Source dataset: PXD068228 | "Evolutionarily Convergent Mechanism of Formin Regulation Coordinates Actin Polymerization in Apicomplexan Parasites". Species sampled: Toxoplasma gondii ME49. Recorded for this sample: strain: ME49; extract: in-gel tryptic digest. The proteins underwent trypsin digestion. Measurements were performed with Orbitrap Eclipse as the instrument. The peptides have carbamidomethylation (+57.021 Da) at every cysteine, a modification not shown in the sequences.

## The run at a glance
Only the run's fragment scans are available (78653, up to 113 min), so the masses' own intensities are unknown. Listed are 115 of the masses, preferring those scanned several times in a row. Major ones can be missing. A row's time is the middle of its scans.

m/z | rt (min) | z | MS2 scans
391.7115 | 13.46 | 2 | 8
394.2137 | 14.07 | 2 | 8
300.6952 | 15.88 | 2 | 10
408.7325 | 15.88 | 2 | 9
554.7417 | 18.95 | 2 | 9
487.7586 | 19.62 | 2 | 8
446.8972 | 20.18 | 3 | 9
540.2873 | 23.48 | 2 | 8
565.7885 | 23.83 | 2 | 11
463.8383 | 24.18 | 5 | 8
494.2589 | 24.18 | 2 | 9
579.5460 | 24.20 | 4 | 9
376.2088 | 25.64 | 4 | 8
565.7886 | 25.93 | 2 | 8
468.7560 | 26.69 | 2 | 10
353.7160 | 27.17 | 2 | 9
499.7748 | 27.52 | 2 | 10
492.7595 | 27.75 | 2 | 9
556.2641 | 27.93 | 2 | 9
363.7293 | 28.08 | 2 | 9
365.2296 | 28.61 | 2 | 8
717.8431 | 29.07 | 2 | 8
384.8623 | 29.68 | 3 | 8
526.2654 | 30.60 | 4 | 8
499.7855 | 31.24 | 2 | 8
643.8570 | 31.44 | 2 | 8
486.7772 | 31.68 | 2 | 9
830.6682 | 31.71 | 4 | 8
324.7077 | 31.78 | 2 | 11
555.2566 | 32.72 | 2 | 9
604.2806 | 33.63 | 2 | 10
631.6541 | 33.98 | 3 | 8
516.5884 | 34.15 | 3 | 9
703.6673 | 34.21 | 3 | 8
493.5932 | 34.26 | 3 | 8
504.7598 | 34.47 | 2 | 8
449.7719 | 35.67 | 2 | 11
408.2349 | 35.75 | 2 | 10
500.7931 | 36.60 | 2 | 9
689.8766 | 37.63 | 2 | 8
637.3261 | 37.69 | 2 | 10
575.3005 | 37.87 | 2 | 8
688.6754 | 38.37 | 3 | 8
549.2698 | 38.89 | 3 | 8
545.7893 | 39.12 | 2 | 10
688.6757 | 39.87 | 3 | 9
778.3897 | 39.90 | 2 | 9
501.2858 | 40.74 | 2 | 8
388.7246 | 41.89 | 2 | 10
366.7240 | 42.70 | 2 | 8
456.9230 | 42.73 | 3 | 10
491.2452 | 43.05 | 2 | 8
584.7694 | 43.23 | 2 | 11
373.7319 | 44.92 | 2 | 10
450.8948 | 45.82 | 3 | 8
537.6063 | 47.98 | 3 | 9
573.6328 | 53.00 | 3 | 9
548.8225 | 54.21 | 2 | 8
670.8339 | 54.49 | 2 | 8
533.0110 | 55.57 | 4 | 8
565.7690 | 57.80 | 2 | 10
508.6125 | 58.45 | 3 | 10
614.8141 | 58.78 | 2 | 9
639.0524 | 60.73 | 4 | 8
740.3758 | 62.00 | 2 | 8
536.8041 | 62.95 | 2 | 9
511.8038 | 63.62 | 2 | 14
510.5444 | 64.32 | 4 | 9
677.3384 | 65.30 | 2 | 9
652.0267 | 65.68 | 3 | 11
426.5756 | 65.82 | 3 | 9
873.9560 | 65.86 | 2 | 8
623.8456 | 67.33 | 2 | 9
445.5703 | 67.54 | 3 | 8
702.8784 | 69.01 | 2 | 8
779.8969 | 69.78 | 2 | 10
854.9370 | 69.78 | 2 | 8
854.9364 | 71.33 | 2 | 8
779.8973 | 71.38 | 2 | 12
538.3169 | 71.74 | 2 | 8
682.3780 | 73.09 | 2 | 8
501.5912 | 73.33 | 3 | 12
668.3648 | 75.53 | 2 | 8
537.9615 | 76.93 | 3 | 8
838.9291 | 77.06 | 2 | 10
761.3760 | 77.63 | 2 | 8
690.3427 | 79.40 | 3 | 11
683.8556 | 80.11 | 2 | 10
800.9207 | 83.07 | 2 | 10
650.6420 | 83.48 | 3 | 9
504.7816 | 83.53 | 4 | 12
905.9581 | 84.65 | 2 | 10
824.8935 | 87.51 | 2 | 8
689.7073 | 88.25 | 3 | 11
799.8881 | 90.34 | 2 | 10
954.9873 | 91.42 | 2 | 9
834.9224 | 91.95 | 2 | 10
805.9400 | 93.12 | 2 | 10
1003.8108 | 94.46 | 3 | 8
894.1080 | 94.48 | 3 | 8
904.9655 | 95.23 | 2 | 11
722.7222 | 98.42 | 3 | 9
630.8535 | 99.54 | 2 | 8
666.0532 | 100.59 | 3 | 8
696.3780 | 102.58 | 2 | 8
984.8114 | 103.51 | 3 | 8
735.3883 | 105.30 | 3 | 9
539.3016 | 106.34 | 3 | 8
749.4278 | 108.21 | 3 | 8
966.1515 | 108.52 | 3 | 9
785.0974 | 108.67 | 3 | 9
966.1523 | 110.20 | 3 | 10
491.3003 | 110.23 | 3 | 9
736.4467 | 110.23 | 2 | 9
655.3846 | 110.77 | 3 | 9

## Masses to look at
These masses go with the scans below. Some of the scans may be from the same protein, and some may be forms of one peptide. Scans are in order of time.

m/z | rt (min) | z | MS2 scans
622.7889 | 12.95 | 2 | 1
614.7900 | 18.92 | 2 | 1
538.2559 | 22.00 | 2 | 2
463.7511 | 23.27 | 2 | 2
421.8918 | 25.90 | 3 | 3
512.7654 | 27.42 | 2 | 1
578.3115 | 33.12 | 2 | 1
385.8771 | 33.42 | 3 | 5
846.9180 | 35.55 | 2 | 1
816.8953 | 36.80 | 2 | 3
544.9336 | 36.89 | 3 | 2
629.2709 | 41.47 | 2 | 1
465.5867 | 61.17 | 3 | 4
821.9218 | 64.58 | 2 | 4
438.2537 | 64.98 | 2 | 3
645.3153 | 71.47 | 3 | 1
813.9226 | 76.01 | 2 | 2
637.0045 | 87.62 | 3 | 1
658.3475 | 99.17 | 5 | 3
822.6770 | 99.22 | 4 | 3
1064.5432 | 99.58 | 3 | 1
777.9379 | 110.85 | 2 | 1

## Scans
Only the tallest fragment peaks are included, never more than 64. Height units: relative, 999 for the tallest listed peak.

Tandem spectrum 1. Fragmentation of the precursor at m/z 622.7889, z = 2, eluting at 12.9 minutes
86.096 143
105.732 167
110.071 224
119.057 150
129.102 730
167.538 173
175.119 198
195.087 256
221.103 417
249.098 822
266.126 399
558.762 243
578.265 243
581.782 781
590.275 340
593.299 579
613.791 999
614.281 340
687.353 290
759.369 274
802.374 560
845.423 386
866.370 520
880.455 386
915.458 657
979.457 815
Peak labels: 175.119: y1, 866.370: y7, 979.457: y8, 558.762: y9++, 266.126: b2, 802.374: y7-CH4SO, 915.458: y8-CH4SO, 249.098: b2-NH3, 613.791: parent-H2O++, 614.281: parent-NH3++, 86.096: L/I immonium, 110.071: H immonium
Interpretation: QHLDEVM(+15.99)SNR
Posterior probability: 90%
Source protein: protein disulfide-isomerase (TGME49_224060, A0A125YVC1)

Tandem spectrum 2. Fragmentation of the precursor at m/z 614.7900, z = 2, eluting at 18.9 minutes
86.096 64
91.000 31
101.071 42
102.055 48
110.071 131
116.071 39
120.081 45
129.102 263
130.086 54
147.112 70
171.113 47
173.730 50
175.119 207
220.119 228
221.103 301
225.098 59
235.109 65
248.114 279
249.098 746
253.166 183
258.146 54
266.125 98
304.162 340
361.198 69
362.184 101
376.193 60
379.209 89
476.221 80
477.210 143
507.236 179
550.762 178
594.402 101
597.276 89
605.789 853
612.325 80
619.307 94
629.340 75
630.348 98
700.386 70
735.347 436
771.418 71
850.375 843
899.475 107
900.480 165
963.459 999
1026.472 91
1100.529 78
Compared with scan 1, this peptide measures about 16.00 Da lighter. The peaks in common include scan 1's b2 and y1. Shifted by that mass, divided by the ion's charge: that scan's y7 to 850.375, y8 to 963.459, y9++ to 550.762.
Peak labels: 175.119: y1, 376.193: y3, 507.236: y4, 735.347: y6, 850.375: y7, 963.459: y8, 1100.529: y9, 550.762: y9++, 266.125: b2, 379.209: b3, 248.114: b2-H2O, 249.098: b2-NH3, 361.198: b3-H2O, 362.184: b3-NH3, 476.221: b4-H2O, 477.210: b4-NH3, 101.071: a1, 605.789: parent-H2O++, 86.096: L/I immonium, 102.055: E immonium, 110.071: H immonium
Interpretation: QHLDEVMSNR
Posterior probability: 99%
Source protein: protein disulfide-isomerase (TGME49_224060, A0A125YVC1)

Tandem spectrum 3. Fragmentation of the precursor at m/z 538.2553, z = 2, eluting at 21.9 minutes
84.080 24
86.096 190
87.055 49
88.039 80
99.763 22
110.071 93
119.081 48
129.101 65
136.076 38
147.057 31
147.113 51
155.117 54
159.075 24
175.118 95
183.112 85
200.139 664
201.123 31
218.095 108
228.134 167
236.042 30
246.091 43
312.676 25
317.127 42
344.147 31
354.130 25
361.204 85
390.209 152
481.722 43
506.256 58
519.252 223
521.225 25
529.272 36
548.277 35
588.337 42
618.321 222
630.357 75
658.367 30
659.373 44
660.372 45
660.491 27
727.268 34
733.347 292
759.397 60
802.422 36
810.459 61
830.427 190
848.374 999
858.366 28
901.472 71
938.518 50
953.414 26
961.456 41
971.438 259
Peak labels: 175.118: y1, 390.209: y4, 519.252: y5, 618.321: y6, 733.347: y7, 848.374: y8, 961.456: y9, 228.134: b2, 87.055: a1, 200.139: a2, 344.147: internal LDD, 86.096: L/I immonium, 88.039: D immonium
Interpretation: NLDDVESGAR
Posterior probability: 99%
Source protein: Transmembrane protein (TGME49_217530, S8EN88)

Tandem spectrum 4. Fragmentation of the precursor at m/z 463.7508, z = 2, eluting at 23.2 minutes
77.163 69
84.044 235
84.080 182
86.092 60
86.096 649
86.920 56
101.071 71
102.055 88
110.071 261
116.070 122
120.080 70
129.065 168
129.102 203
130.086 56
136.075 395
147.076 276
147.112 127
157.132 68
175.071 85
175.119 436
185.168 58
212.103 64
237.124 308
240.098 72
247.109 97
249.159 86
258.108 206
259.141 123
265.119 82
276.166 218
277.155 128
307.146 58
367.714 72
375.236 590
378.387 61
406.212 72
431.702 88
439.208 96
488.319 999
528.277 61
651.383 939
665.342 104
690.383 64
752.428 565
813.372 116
Peak labels: 175.119: y1, 276.166: y2, 375.236: y3, 488.319: y4, 651.383: y5, 752.428: y6, 175.071: b2, 259.141: y2-NH3, 367.714: y6-H2O++, 258.108: b3-H2O, 147.076: a2, 237.124: internal TY-CO, 247.109: internal TY-H2O, 249.159: internal YL-CO, 265.119: internal TY, 277.155: internal YL, 86.096: L/I immonium, 136.075: Y immonium
Interpretation: SSTYLVTR
Posterior probability: 99%
Source protein: Transmembrane protein (TGME49_217530, S8EN88)

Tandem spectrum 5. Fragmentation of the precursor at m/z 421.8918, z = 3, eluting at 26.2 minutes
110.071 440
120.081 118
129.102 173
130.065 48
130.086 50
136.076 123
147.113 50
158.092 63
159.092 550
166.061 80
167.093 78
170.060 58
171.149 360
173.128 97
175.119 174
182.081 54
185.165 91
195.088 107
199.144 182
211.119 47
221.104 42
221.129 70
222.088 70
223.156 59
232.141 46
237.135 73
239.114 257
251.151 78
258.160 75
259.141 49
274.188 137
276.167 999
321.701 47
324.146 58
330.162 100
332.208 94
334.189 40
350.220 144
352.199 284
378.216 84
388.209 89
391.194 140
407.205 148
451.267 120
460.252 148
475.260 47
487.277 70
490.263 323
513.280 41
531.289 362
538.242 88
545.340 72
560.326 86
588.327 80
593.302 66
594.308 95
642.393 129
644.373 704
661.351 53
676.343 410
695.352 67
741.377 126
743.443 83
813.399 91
Peak labels: 175.119: y1, 276.167: y2, 391.194: y3, 490.263: y4, 676.343: y5, 813.399: y6, 407.205: y6++, 513.280: y8++, 388.209: y9+++, 239.114: b2, 352.199: b3, 451.267: b4, 588.327: b5, 158.092: y1-NH3, 259.141: y2-NH3, 330.162: y5-NH3++, 221.104: b2-H2O, 334.189: b3-H2O, 211.119: a2, 223.156: internal HL-CO, 237.135: internal VH, 251.151: internal HL, 324.146: internal HW, 350.220: internal HLV, 487.277: internal HLVH, 538.242: internal HWVD, 110.071: H immonium, 159.092: W immonium
Interpretation: THLVHWVDTR
Posterior probability: 99%
Source protein: protein disulfide-isomerase (TGME49_224060, A0A125YVC1)

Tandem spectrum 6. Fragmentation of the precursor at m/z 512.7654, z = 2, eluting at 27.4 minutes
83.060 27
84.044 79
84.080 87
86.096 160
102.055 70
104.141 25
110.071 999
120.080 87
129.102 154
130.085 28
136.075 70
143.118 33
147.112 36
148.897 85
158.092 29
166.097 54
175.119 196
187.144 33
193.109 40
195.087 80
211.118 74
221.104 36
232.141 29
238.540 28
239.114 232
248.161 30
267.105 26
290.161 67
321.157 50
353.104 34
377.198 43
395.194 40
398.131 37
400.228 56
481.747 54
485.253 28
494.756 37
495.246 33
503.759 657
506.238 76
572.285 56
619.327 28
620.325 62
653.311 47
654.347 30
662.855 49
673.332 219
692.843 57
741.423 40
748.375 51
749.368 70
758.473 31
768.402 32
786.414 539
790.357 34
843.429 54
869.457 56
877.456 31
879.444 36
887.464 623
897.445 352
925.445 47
Peak labels: 175.119: y1, 485.253: y3, 572.285: y4, 673.332: y5, 786.414: y6, 887.464: y7, 239.114: b2, 158.092: y1-NH3, 321.157: y2-NH3, 768.402: y6-H2O, 869.457: y7-H2O, 221.104: b2-H2O, 211.118: a2, 503.759: parent-H2O++, 86.096: L/I immonium, 110.071: H immonium, 120.080: F immonium, 136.075: Y immonium
Interpretation: HTLTSFYR
Posterior probability: 99%
Source protein: Transmembrane protein (TGME49_217530, S8EN88)

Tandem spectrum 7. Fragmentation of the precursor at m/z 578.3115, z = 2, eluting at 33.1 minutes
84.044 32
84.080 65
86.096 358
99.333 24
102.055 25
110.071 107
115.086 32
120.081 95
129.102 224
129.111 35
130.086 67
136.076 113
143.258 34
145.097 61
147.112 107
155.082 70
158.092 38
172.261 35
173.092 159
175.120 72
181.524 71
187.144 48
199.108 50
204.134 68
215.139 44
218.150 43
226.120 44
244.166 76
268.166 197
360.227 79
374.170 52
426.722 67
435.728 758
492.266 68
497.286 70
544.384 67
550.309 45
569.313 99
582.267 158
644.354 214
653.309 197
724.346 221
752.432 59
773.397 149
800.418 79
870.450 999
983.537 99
Peak labels: 147.112: y1, 218.150: y2, 360.227: y4, 497.286: y5, 644.354: y6, 773.397: y7, 870.450: y8, 435.728: y8++, 983.537: y9, 492.266: y9++, 173.092: b2, 129.102: y1-H2O, 130.086: y1-NH3, 426.722: y8-H2O++, 155.082: b2-H2O, 268.166: b3-H2O, 145.097: a2, 569.313: parent-H2O++, 187.144: internal TL-CO, 215.139: internal TL, 374.170: internal PEF, 582.267: internal PEFHA, 653.309: internal PEFHAA, 84.044: E-H2O immonium, 84.080: K-NH3 immonium, 86.096: L/I immonium, 102.055: E immonium, 110.071: H immonium, 120.081: F immonium
Interpretation: ATLPEFHAAAK
Posterior probability: 99%
Source protein: protein disulfide-isomerase (TGME49_224060, A0A125YVC1)

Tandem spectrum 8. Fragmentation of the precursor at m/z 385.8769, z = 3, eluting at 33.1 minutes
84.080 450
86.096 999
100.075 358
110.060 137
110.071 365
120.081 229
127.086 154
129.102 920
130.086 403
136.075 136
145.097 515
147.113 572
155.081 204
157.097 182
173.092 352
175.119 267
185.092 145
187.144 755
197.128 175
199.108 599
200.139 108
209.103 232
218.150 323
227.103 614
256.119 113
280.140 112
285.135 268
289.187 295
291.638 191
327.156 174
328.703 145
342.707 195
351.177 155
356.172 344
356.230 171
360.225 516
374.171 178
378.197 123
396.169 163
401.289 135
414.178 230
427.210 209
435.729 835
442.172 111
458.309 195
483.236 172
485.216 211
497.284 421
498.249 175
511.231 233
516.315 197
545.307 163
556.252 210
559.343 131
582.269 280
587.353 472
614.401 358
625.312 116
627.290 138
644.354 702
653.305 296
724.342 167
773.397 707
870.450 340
The same neutral mass as scan 7, in a different charge state and at about the same time. The peaks in common include scan 7's y1, y2, y4, y5, y6, y7, y8 and y8++.
Peak labels: 147.113: y1, 218.150: y2, 289.187: y3, 145.097: y3++, 360.225: y4, 497.284: y5, 644.354: y6, 773.397: y7, 870.450: y8, 435.729: y8++, 173.092: b2, 129.102: y1-H2O, 130.086: y1-NH3, 200.139: y2-H2O, 378.197: y7-H2O++, 427.210: y8-NH3++, 155.081: b2-H2O, 199.108: internal PE-CO, 209.103: internal HA, 227.103: internal PE, 280.140: internal HAA, 285.135: internal FH, 351.177: internal HAAA, 356.172: internal FHA, 374.171: internal PEF, 396.169: internal EFH-H2O, 414.178: internal EFH, 485.216: internal EFHA, 511.231: internal PEFH, 582.269: internal PEFHA, 653.305: internal PEFHAA, 84.080: K-NH3 immonium, 86.096: L/I immonium, 110.071: H immonium, 120.081: F immonium
Interpretation: ATLPEFHAAAK
Posterior probability: 99%
Source protein: protein disulfide-isomerase (TGME49_224060, A0A125YVC1)

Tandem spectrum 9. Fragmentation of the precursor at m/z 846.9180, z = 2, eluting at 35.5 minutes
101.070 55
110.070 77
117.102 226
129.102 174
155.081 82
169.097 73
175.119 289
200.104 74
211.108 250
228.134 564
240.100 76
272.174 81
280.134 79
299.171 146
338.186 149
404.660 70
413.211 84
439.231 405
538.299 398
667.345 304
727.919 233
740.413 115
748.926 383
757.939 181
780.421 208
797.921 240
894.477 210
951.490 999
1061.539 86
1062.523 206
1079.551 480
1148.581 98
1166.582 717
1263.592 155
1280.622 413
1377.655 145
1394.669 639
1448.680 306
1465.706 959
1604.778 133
Peak labels: 175.119: y1, 338.186: y2, 439.231: y3, 538.299: y4, 667.345: y5, 780.421: y6, 894.477: y7, 951.490: y8, 1079.551: y9, 1166.582: y10, 1280.622: y11, 1394.669: y12, 1465.706: y13, 228.134: b2, 299.171: b3, 413.211: b4, 1061.539: y9-H2O, 1062.523: y9-NH3, 1148.581: y10-H2O, 1263.592: y11-NH3, 1448.680: y13-NH3, 211.108: b2-NH3, 200.104: internal QA, 101.070: Q immonium
Interpretation: VQANNSQGNLEVTYR
Posterior probability: 99%
Source protein: Transmembrane protein (TGME49_217530, S8EN88)

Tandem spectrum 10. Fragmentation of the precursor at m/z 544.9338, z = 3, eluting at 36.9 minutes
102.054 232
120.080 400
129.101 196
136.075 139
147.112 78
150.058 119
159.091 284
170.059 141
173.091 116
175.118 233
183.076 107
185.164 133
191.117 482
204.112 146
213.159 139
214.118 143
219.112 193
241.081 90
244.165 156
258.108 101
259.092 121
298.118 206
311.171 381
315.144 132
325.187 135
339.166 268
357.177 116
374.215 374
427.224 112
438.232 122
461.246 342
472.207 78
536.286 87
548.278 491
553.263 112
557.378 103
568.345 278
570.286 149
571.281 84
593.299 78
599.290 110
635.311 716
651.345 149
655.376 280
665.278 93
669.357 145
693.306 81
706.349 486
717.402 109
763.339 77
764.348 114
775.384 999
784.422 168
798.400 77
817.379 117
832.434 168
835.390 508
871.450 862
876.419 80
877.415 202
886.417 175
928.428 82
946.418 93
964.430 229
Peak labels: 175.118: y1, 374.215: y4, 461.246: y5, 548.278: y6, 635.311: y7, 706.349: y8, 835.390: y9, 964.430: y10, 258.108: b3, 357.177: b4, 570.286: b6, 669.357: b7, 798.400: b8, 817.379: y9-H2O, 946.418: y10-H2O, 183.076: b2-H2O, 339.166: b4-H2O, 438.232: b5-H2O, 553.263: b6-NH3, 651.345: b7-H2O, 102.054: a1, 173.091: a2, 472.207: internal NVEE
Interpretation: EAGVVNVEEASSSGAAR
Posterior probability: 99%
Source protein: protein disulfide-isomerase (TGME49_224060, A0A125YVC1)
Likely interfering peptide: AFSESPLNPK, charge 2, m/z 545.28; its peaks: 147.112: y1, 219.112: b2, 244.165: y2, 568.345: y5, 655.376: y6, 784.422: y7, 871.450: y8

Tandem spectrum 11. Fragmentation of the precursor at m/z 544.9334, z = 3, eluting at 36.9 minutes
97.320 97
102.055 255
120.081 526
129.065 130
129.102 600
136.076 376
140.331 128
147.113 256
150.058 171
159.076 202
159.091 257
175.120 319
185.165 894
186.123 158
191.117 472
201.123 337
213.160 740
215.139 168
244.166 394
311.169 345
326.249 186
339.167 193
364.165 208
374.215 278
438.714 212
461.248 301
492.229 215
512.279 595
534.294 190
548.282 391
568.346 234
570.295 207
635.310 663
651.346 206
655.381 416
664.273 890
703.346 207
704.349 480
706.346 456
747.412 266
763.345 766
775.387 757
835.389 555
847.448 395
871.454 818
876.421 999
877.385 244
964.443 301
Same precursor as scan 10 and at about the same time. Recurring here: scan 10's y1, y4, y5, y6, y7, y8, y9 and y10.
Peak labels: 175.120: y1, 374.215: y4, 461.248: y5, 548.282: y6, 635.310: y7, 706.346: y8, 835.389: y9, 964.443: y10, 570.295: b6, 339.167: b4-H2O, 651.346: b7-H2O, 102.055: a1
Interpretation: EAGVVNVEEASSSGAAR
Posterior probability: 99%
Source protein: protein disulfide-isomerase (TGME49_224060, A0A125YVC1)

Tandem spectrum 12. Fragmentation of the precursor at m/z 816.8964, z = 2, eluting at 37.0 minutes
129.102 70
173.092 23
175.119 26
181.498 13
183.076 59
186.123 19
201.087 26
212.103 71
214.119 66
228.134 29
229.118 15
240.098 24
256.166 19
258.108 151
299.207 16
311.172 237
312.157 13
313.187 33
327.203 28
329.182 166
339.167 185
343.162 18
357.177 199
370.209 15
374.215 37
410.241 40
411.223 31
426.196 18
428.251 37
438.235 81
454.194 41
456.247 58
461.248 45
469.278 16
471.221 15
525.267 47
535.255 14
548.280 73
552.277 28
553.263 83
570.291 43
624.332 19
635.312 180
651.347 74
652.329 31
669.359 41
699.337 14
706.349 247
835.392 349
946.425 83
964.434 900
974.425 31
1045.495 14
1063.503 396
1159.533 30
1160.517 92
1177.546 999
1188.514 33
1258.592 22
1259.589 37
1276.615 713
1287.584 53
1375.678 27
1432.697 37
Same neutral mass as scan 11, in a different charge state and at about the same time. Recurring here: scan 11's y1, y4, y5, y6, y7, y8, y9 and y10.
Peak labels: 175.119: y1, 374.215: y4, 461.248: y5, 548.280: y6, 635.312: y7, 706.349: y8, 835.392: y9, 964.434: y10, 1063.503: y11, 1177.546: y12, 1276.615: y13, 1375.678: y14, 1432.697: y15, 201.087: b2, 258.108: b3, 357.177: b4, 456.247: b5, 570.291: b6, 669.359: b7, 1259.589: b13, 946.425: y10-H2O, 1045.495: y11-H2O, 1159.533: y12-H2O, 1160.517: y12-NH3, 183.076: b2-H2O, 240.098: b3-H2O, 339.167: b4-H2O, 438.235: b5-H2O, 552.277: b6-H2O, 553.263: b6-NH3, 651.347: b7-H2O, 652.329: b7-NH3, 173.092: a2, 329.182: a4, 428.251: a5, 186.123: internal VN-CO, 214.119: internal VN, 228.134: internal AGV, 229.118: internal VE, 256.166: internal GVV, 313.187: internal VVN, 327.203: internal AGVV, 343.162: internal NVE, 370.209: internal GVVN
Interpretation: EAGVVNVEEASSSGAAR
Posterior probability: 99%
Source protein: protein disulfide-isomerase (TGME49_224060, A0A125YVC1)

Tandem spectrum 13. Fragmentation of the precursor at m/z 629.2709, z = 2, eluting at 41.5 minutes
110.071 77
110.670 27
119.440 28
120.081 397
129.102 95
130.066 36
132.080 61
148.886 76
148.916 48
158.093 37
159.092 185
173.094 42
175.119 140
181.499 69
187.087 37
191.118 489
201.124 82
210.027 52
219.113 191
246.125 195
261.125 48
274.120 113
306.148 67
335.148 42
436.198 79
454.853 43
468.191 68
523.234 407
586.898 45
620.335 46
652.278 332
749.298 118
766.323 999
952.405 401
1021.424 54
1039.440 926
Peak labels: 175.119: y1, 335.148: y2, 436.198: y3, 523.234: y4, 652.278: y5, 766.323: y6, 952.405: y7, 1039.440: y8, 219.113: b2, 306.148: b3, 158.093: y1-NH3, 749.298: y6-NH3, 468.191: y7-NH3++, 1021.424: y8-H2O, 191.118: a2, 246.125: internal SW-CO, 274.120: internal SW, 120.081: F immonium, 159.092: W immonium
Interpretation: AFSWNESTCR
Posterior probability: 99%
Source protein: Transmembrane protein (TGME49_217530, S8EN88)

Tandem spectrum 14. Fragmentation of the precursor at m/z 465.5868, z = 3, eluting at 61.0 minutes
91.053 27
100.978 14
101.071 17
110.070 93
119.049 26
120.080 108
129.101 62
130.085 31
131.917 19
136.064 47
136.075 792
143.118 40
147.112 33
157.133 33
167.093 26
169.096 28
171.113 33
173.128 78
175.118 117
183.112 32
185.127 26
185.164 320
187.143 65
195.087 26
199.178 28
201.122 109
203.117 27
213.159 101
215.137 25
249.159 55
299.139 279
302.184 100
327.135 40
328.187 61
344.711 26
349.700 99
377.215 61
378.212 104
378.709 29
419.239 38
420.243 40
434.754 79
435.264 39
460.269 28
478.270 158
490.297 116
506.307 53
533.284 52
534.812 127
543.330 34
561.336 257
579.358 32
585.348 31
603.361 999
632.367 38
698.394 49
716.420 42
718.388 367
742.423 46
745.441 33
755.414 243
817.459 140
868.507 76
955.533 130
Peak labels: 175.118: y1, 377.215: y3, 490.297: y4, 561.336: y5, 698.394: y6, 349.700: y6++, 755.414: y7, 378.212: y7++, 868.507: y8, 434.754: y8++, 955.533: y9, 478.270: y9++, 534.812: y10++, 327.135: b2, 543.330: y5-H2O, 299.139: a2, 143.118: internal LG-CO, 157.133: internal AL-CO, 167.093: internal GH-CO, 171.113: internal LG, 173.128: internal LS-CO, 183.112: internal LS-H2O, 185.127: internal AL, 187.143: internal LT-CO, 195.087: internal GH, 201.122: internal LS, 215.137: internal LT, 110.070: H immonium, 136.075: Y immonium
Interpretation: YYLSLGHALTTR
Posterior probability: 99%
Source protein: Transmembrane protein (TGME49_217530, S8EN88)
Likely interfering peptide: IVDPAFLR, charge 2, m/z 465.77; its peaks: 213.159: b2, 328.187: b3, 506.307: y4, 603.361: y5, 718.388: y6, 817.459: y7

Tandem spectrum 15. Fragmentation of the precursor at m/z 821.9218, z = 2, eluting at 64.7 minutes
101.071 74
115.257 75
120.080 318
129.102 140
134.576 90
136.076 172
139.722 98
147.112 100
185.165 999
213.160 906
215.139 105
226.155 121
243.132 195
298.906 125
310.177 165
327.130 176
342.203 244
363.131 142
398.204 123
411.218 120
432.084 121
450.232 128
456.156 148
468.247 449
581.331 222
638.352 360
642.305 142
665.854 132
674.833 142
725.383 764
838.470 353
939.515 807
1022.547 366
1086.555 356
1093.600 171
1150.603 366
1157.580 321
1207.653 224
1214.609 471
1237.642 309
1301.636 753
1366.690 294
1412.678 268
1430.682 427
Peak labels: 147.112: y1, 310.177: y2, 411.218: y3, 468.247: y4, 581.331: y5, 638.352: y6, 725.383: y7, 838.470: y8, 939.515: y9, 1086.555: y10, 1157.580: y11, 1214.609: y12, 1301.636: y13, 1430.682: y14, 213.160: b2, 342.203: b3, 129.102: y1-H2O, 450.232: y4-H2O, 1022.547: y10-CH4SO, 1150.603: y12-CH4SO, 1237.642: y13-CH4SO, 1366.690: y14-CH4SO, 1412.678: y14-H2O, 185.165: a2, 215.139: internal TL, 243.132: internal LE, 363.131: internal SGAM(+15.99), 136.076: Y immonium
Interpretation: VLESGAM(+15.99)TLSGLGTYK
Posterior probability: 99%
Source protein: protein disulfide-isomerase (TGME49_224060, A0A125YVC1)

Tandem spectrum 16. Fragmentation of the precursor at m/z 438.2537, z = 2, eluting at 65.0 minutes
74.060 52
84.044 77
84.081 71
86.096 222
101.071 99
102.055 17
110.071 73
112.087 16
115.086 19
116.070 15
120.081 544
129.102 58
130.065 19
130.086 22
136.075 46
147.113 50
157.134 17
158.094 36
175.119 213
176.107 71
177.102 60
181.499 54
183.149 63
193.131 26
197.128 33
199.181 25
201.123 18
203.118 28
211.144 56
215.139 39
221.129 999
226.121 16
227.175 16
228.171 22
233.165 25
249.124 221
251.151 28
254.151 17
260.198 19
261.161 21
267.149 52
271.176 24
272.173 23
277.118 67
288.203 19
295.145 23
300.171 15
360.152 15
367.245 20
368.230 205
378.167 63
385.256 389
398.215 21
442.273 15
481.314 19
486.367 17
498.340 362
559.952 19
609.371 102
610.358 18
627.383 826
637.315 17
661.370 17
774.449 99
Peak labels: 175.119: y1, 288.203: y2, 385.256: y3, 498.340: y4, 627.383: y5, 774.449: y6, 249.124: b2, 378.167: b3, 158.094: y1-NH3, 271.176: y2-NH3, 367.245: y3-H2O, 368.230: y3-NH3, 481.314: y4-NH3, 609.371: y5-H2O, 610.358: y5-NH3, 360.152: b3-H2O, 74.060: a1, 221.129: a2, 183.149: internal IP-CO, 211.144: internal IP, 277.118: internal FE, 84.044: E-H2O immonium, 86.096: L/I immonium, 102.055: E immonium, 112.087: R-NH3 immonium, 120.081: F immonium
Interpretation: TFEIPLR
Posterior probability: 99%
Source protein: Transmembrane protein (TGME49_217530, S8EN88)

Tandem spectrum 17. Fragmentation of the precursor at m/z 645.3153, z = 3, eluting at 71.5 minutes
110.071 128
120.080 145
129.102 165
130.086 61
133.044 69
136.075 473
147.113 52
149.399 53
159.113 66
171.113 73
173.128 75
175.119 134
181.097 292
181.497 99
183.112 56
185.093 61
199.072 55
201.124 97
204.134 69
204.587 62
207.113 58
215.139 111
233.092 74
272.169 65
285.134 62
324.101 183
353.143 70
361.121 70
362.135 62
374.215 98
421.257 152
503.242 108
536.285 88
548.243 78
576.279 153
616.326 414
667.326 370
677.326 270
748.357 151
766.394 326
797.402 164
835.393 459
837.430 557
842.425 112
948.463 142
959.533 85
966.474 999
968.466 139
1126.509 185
Peak labels: 175.119: y1, 374.215: y3, 576.279: y5, 677.326: y6, 748.357: y7, 835.393: y8, 948.463: y9, 285.134: b2, 503.242: b4, 616.326: b5, 842.425: b7, 968.466: b9-H2O, 110.071: H immonium, 120.080: F immonium
Interpretation: HFAFLPEGSLSATSDQAR
Posterior probability: 90%
Source protein: Transmembrane protein (TGME49_289150, S8EZW6)
Likely interfering peptide: YCEAVMDFVR, charge 2, m/z 645.29; its peaks: 324.101: b2, 421.257: y3, 536.285: y4, 667.326: y5, 766.394: y6, 837.430: y7, 966.474: y8, 1126.509: y9

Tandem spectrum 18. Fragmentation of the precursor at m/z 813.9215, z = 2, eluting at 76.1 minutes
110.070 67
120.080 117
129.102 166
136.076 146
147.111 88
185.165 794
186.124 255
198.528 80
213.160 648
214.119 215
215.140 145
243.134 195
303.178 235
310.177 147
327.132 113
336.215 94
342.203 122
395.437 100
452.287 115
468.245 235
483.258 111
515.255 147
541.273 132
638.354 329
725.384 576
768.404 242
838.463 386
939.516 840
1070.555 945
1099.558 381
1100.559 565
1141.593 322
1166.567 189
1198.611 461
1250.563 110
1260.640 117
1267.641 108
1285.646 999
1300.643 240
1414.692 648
Relative to scan 15, this peptide measures about 16.00 Da lighter. Recurring here: that scan's b3, y1, y2, y4, y6, y7, y8 and y9. Shifted by that mass: scan 15's y10 to 1070.555, y11 to 1141.593, y12 to 1198.611, y13 to 1285.646, y14 to 1414.692.
Peak labels: 147.111: y1, 310.177: y2, 468.245: y4, 638.354: y6, 725.384: y7, 838.463: y8, 939.516: y9, 1070.555: y10, 1141.593: y11, 1198.611: y12, 1285.646: y13, 1414.692: y14, 213.160: b2, 342.203: b3, 129.102: y1-H2O, 1267.641: y13-H2O, 185.165: a2, 215.140: internal TL, 243.134: internal LE, 136.076: Y immonium
Interpretation: VLESGAMTLSGLGTYK
Posterior probability: 99%
Source protein: protein disulfide-isomerase (TGME49_224060, A0A125YVC1)

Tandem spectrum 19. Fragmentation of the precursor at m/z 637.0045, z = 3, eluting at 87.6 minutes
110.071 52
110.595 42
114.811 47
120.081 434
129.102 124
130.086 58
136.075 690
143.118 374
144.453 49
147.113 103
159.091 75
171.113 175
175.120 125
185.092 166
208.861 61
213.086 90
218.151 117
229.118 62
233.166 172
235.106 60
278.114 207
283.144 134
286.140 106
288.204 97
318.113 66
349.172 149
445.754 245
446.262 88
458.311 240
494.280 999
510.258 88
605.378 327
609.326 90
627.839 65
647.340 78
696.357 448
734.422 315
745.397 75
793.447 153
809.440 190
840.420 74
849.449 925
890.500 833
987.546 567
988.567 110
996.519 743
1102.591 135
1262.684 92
Peak labels: 147.113: y1, 349.172: y3, 609.326: y5, 696.357: y6, 809.440: y7, 647.340: b5, 129.102: y1-H2O, 130.086: y1-NH3, 233.166: a2, 120.081: F immonium
Interpretation: FIEKEPAGDLISFISDK
Posterior probability: 90%
Source protein: Transmembrane protein (TGME49_217530, S8EN88)
Likely interfering peptide: GIDPPSLDLFAK, charge 2, m/z 636.85; its peaks: 171.113: b2, 218.151: y2, 286.140: b3, 793.447: y7, 890.500: y8, 987.546: y9

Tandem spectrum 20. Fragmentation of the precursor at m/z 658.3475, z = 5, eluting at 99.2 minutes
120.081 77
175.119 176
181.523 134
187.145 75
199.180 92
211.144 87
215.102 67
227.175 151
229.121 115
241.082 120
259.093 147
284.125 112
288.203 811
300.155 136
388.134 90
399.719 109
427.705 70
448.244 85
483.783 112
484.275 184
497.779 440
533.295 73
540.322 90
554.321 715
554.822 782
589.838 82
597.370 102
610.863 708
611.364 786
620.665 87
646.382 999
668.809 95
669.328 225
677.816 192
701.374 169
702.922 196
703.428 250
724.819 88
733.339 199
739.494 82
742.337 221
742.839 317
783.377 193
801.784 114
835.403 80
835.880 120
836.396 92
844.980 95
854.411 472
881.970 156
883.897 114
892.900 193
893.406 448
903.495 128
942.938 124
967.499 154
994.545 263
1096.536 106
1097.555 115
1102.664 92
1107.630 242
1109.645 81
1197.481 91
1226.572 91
Peak labels: 175.119: y1, 288.203: y2, 669.328: y5, 783.377: y6, 854.411: y7, 427.705: y7++, 967.499: y8, 1096.536: y9, 677.816: y11++, 742.337: y12++, 892.900: y15++, 227.175: b2, 701.374: b6, 399.719: b7++, 448.244: b8++, 994.545: b9, 497.779: b9++, 1107.630: b10, 554.321: b10++, 610.863: b11++, 646.382: b12++, 702.922: b13++, 540.322: b15+++, 836.396: y7-H2O, 668.809: y11-H2O++, 733.339: y12-H2O++, 883.897: y15-H2O++, 199.180: a2, 215.102: internal VD, 229.121: internal VE, 241.082: internal EE-H2O, 259.093: internal EE, 388.134: internal EEE, 554.822: b10++ 13C, 611.364: b11++ 13C, 703.428: b13++ 13C, 742.839: y12++ 13C
Interpretation: ILAHHEPPVILALVDSVEEEEIANHEDIR
Posterior probability: 99%
Source protein: protein disulfide-isomerase (TGME49_224060, A0A125YVC1)

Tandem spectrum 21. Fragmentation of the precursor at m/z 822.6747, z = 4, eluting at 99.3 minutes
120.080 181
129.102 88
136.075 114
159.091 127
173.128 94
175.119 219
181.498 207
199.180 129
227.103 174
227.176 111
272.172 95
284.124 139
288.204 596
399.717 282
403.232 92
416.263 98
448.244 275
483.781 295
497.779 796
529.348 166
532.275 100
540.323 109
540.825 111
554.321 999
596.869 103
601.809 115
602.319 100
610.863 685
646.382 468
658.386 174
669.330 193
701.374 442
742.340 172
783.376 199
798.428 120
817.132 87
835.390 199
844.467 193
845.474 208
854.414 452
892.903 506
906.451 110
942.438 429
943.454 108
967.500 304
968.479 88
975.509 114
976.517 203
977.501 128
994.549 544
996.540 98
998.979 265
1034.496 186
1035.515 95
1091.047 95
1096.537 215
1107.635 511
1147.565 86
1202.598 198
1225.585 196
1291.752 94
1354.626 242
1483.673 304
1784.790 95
Same neutral mass as scan 20, in a different charge state and at about the same time. The peaks in common include that scan's y2, y5, y6, y7, y8, y9, y12++ and y15++.
Peak labels: 175.119: y1, 288.204: y2, 403.232: y3, 532.275: y4, 669.330: y5, 783.376: y6, 854.414: y7, 967.500: y8, 1096.537: y9, 1225.585: y10, 1354.626: y11, 1483.673: y12, 742.340: y12++, 835.390: y14++, 1784.790: y15, 892.903: y15++, 942.438: y16++, 998.979: y17++, 1034.496: y18++, 1091.047: y19++, 227.176: b2, 701.374: b6, 798.428: b7, 399.717: b7++, 448.244: b8++, 994.549: b9, 497.779: b9++, 1107.635: b10, 554.321: b10++, 610.863: b11++, 1291.752: b12, 646.382: b12++, 199.180: a2, 227.103: internal EP
Interpretation: ILAHHEPPVILALVDSVEEEEIANHEDIR
Posterior probability: 90%
Source protein: protein disulfide-isomerase (TGME49_224060, A0A125YVC1)

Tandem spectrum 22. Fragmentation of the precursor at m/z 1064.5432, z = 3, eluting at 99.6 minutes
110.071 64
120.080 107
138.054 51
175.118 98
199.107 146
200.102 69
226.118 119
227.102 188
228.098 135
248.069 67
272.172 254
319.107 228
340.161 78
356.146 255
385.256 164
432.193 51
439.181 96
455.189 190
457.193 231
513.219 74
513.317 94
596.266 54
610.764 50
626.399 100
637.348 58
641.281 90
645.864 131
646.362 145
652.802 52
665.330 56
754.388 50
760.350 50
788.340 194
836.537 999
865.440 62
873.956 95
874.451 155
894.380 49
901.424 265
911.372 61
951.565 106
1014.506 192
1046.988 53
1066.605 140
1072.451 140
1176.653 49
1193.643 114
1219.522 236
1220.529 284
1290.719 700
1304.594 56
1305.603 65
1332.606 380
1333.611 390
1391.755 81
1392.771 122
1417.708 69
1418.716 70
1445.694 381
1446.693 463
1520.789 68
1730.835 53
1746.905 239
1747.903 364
Peak labels: 175.118: y1, 272.172: y2, 385.256: y3, 513.317: y4, 626.399: y5, 836.537: y7, 951.565: y8, 1290.719: y11, 645.864: y11++, 1391.755: y12, 1746.905: y15, 873.956: y15++, 248.069: b2, 319.107: b3, 432.193: b4, 1072.451: b10, 1219.522: b11, 1332.606: b12, 1445.694: b13, 1176.653: y10-NH3, 637.348: y11-NH3++, 865.440: y15-NH3++, 199.107: internal TP, 226.118: internal PQ, 227.102: internal PE, 340.161: internal PQN, 356.146: internal PEE, 455.189: internal PQND, 457.193: internal PEET, 665.330: internal PQNDPL, 110.071: H immonium, 120.080: F immonium, 646.362: y11++ 13C, 874.451: y15++ 13C, 1220.529: b11 13C, 1333.611: b12 13C, 1446.693: b13 13C, 1747.903: y15 13C
Interpretation: SCAIPYHDGAFLIPEETPQNDPLLQLPR
Posterior probability: 45%
Also possible: SCAIPYHDGAFLIPEETPQNDPILQLPR - 45%
Source protein: Transmembrane protein (TGME49_289150, S8EZW6)

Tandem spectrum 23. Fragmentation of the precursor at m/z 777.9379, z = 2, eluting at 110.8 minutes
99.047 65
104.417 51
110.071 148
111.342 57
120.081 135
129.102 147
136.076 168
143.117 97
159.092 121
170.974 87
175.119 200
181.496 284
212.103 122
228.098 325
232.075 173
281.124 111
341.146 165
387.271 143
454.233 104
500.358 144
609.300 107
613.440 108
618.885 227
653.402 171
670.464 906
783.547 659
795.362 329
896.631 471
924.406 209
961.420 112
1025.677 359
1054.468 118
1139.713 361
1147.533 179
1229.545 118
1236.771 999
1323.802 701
Peak labels: 175.119: y1, 387.271: y3, 500.358: y4, 613.440: y5, 670.464: y6, 783.547: y7, 896.631: y8, 1025.677: y9, 1139.713: y10, 1236.771: y11, 618.885: y11++, 1323.802: y12, 232.075: b2, 653.402: y12-H2O++, 212.103: internal PN, 341.146: internal PNE, 454.233: internal PNEL
Interpretation: ACSPNELLGLLLVR
Posterior probability: 99%
Source protein: Transmembrane protein (TGME49_289150, S8EZW6)

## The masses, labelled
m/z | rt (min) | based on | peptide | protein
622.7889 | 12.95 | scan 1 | QHLDEVM(+15.99)SNR | protein disulfide-isomerase (A0A125YVC1)
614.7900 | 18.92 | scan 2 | QHLDEVMSNR | protein disulfide-isomerase (A0A125YVC1)
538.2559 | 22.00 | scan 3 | NLDDVESGAR | Transmembrane protein (S8EN88)
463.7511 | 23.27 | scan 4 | SSTYLVTR | Transmembrane protein (S8EN88)
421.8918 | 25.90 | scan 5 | THLVHWVDTR | protein disulfide-isomerase (A0A125YVC1)
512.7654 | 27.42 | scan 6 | HTLTSFYR | Transmembrane protein (S8EN88)
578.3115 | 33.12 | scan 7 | ATLPEFHAAAK | protein disulfide-isomerase (A0A125YVC1)
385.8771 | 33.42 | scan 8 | ATLPEFHAAAK | protein disulfide-isomerase (A0A125YVC1)
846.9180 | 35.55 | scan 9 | VQANNSQGNLEVTYR | Transmembrane protein (S8EN88)
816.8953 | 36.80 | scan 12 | EAGVVNVEEASSSGAAR | protein disulfide-isomerase (A0A125YVC1)
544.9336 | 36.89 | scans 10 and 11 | EAGVVNVEEASSSGAAR | protein disulfide-isomerase (A0A125YVC1)
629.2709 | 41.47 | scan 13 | AFSWNESTCR | Transmembrane protein (S8EN88)
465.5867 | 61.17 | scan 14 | YYLSLGHALTTR | Transmembrane protein (S8EN88)
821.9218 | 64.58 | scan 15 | VLESGAM(+15.99)TLSGLGTYK | protein disulfide-isomerase (A0A125YVC1)
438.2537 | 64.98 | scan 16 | TFEIPLR | Transmembrane protein (S8EN88)
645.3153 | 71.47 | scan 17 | HFAFLPEGSLSATSDQAR | Transmembrane protein (S8EZW6)
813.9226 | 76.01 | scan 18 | VLESGAMTLSGLGTYK | protein disulfide-isomerase (A0A125YVC1)
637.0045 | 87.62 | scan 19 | FIEKEPAGDLISFISDK | Transmembrane protein (S8EN88)
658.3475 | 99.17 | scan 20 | ILAHHEPPVILALVDSVEEEEIANHEDIR | protein disulfide-isomerase (A0A125YVC1)
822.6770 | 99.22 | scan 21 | ILAHHEPPVILALVDSVEEEEIANHEDIR | protein disulfide-isomerase (A0A125YVC1)
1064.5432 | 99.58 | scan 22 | SCAIPYHDGAFLIPEETPQNDPLLQLPR (I or L uncertain) | Transmembrane protein (S8EZW6)
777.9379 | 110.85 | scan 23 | ACSPNELLGLLLVR | Transmembrane protein (S8EZW6)

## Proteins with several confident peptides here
- Scans 1, 2, 5, 7, 8, 10, 11, 12, 15, 18, 20 and 21: 6 peptides of protein disulfide-isomerase (TGME49_224060, A0A125YVC1). These scans cover residues 45-61, 84-99, 122-161, 184-193 and 204-213 of its 622 residues.
- Scans 3, 4, 6, 9, 13, 14, 16 and 19: 8 peptides of Transmembrane protein (TGME49_217530, S8EN88). These scans cover residues 57-73, 104-111, 225-234, 308-317, 340-354, 373-384, 399-406 and 494-500 of its 577 residues.
- Scans 17, 22 and 23: 3 peptides of Transmembrane protein (TGME49_289150, S8EZW6). These scans cover residues 312-329, 441-468 and 503-516 of its 1002 residues.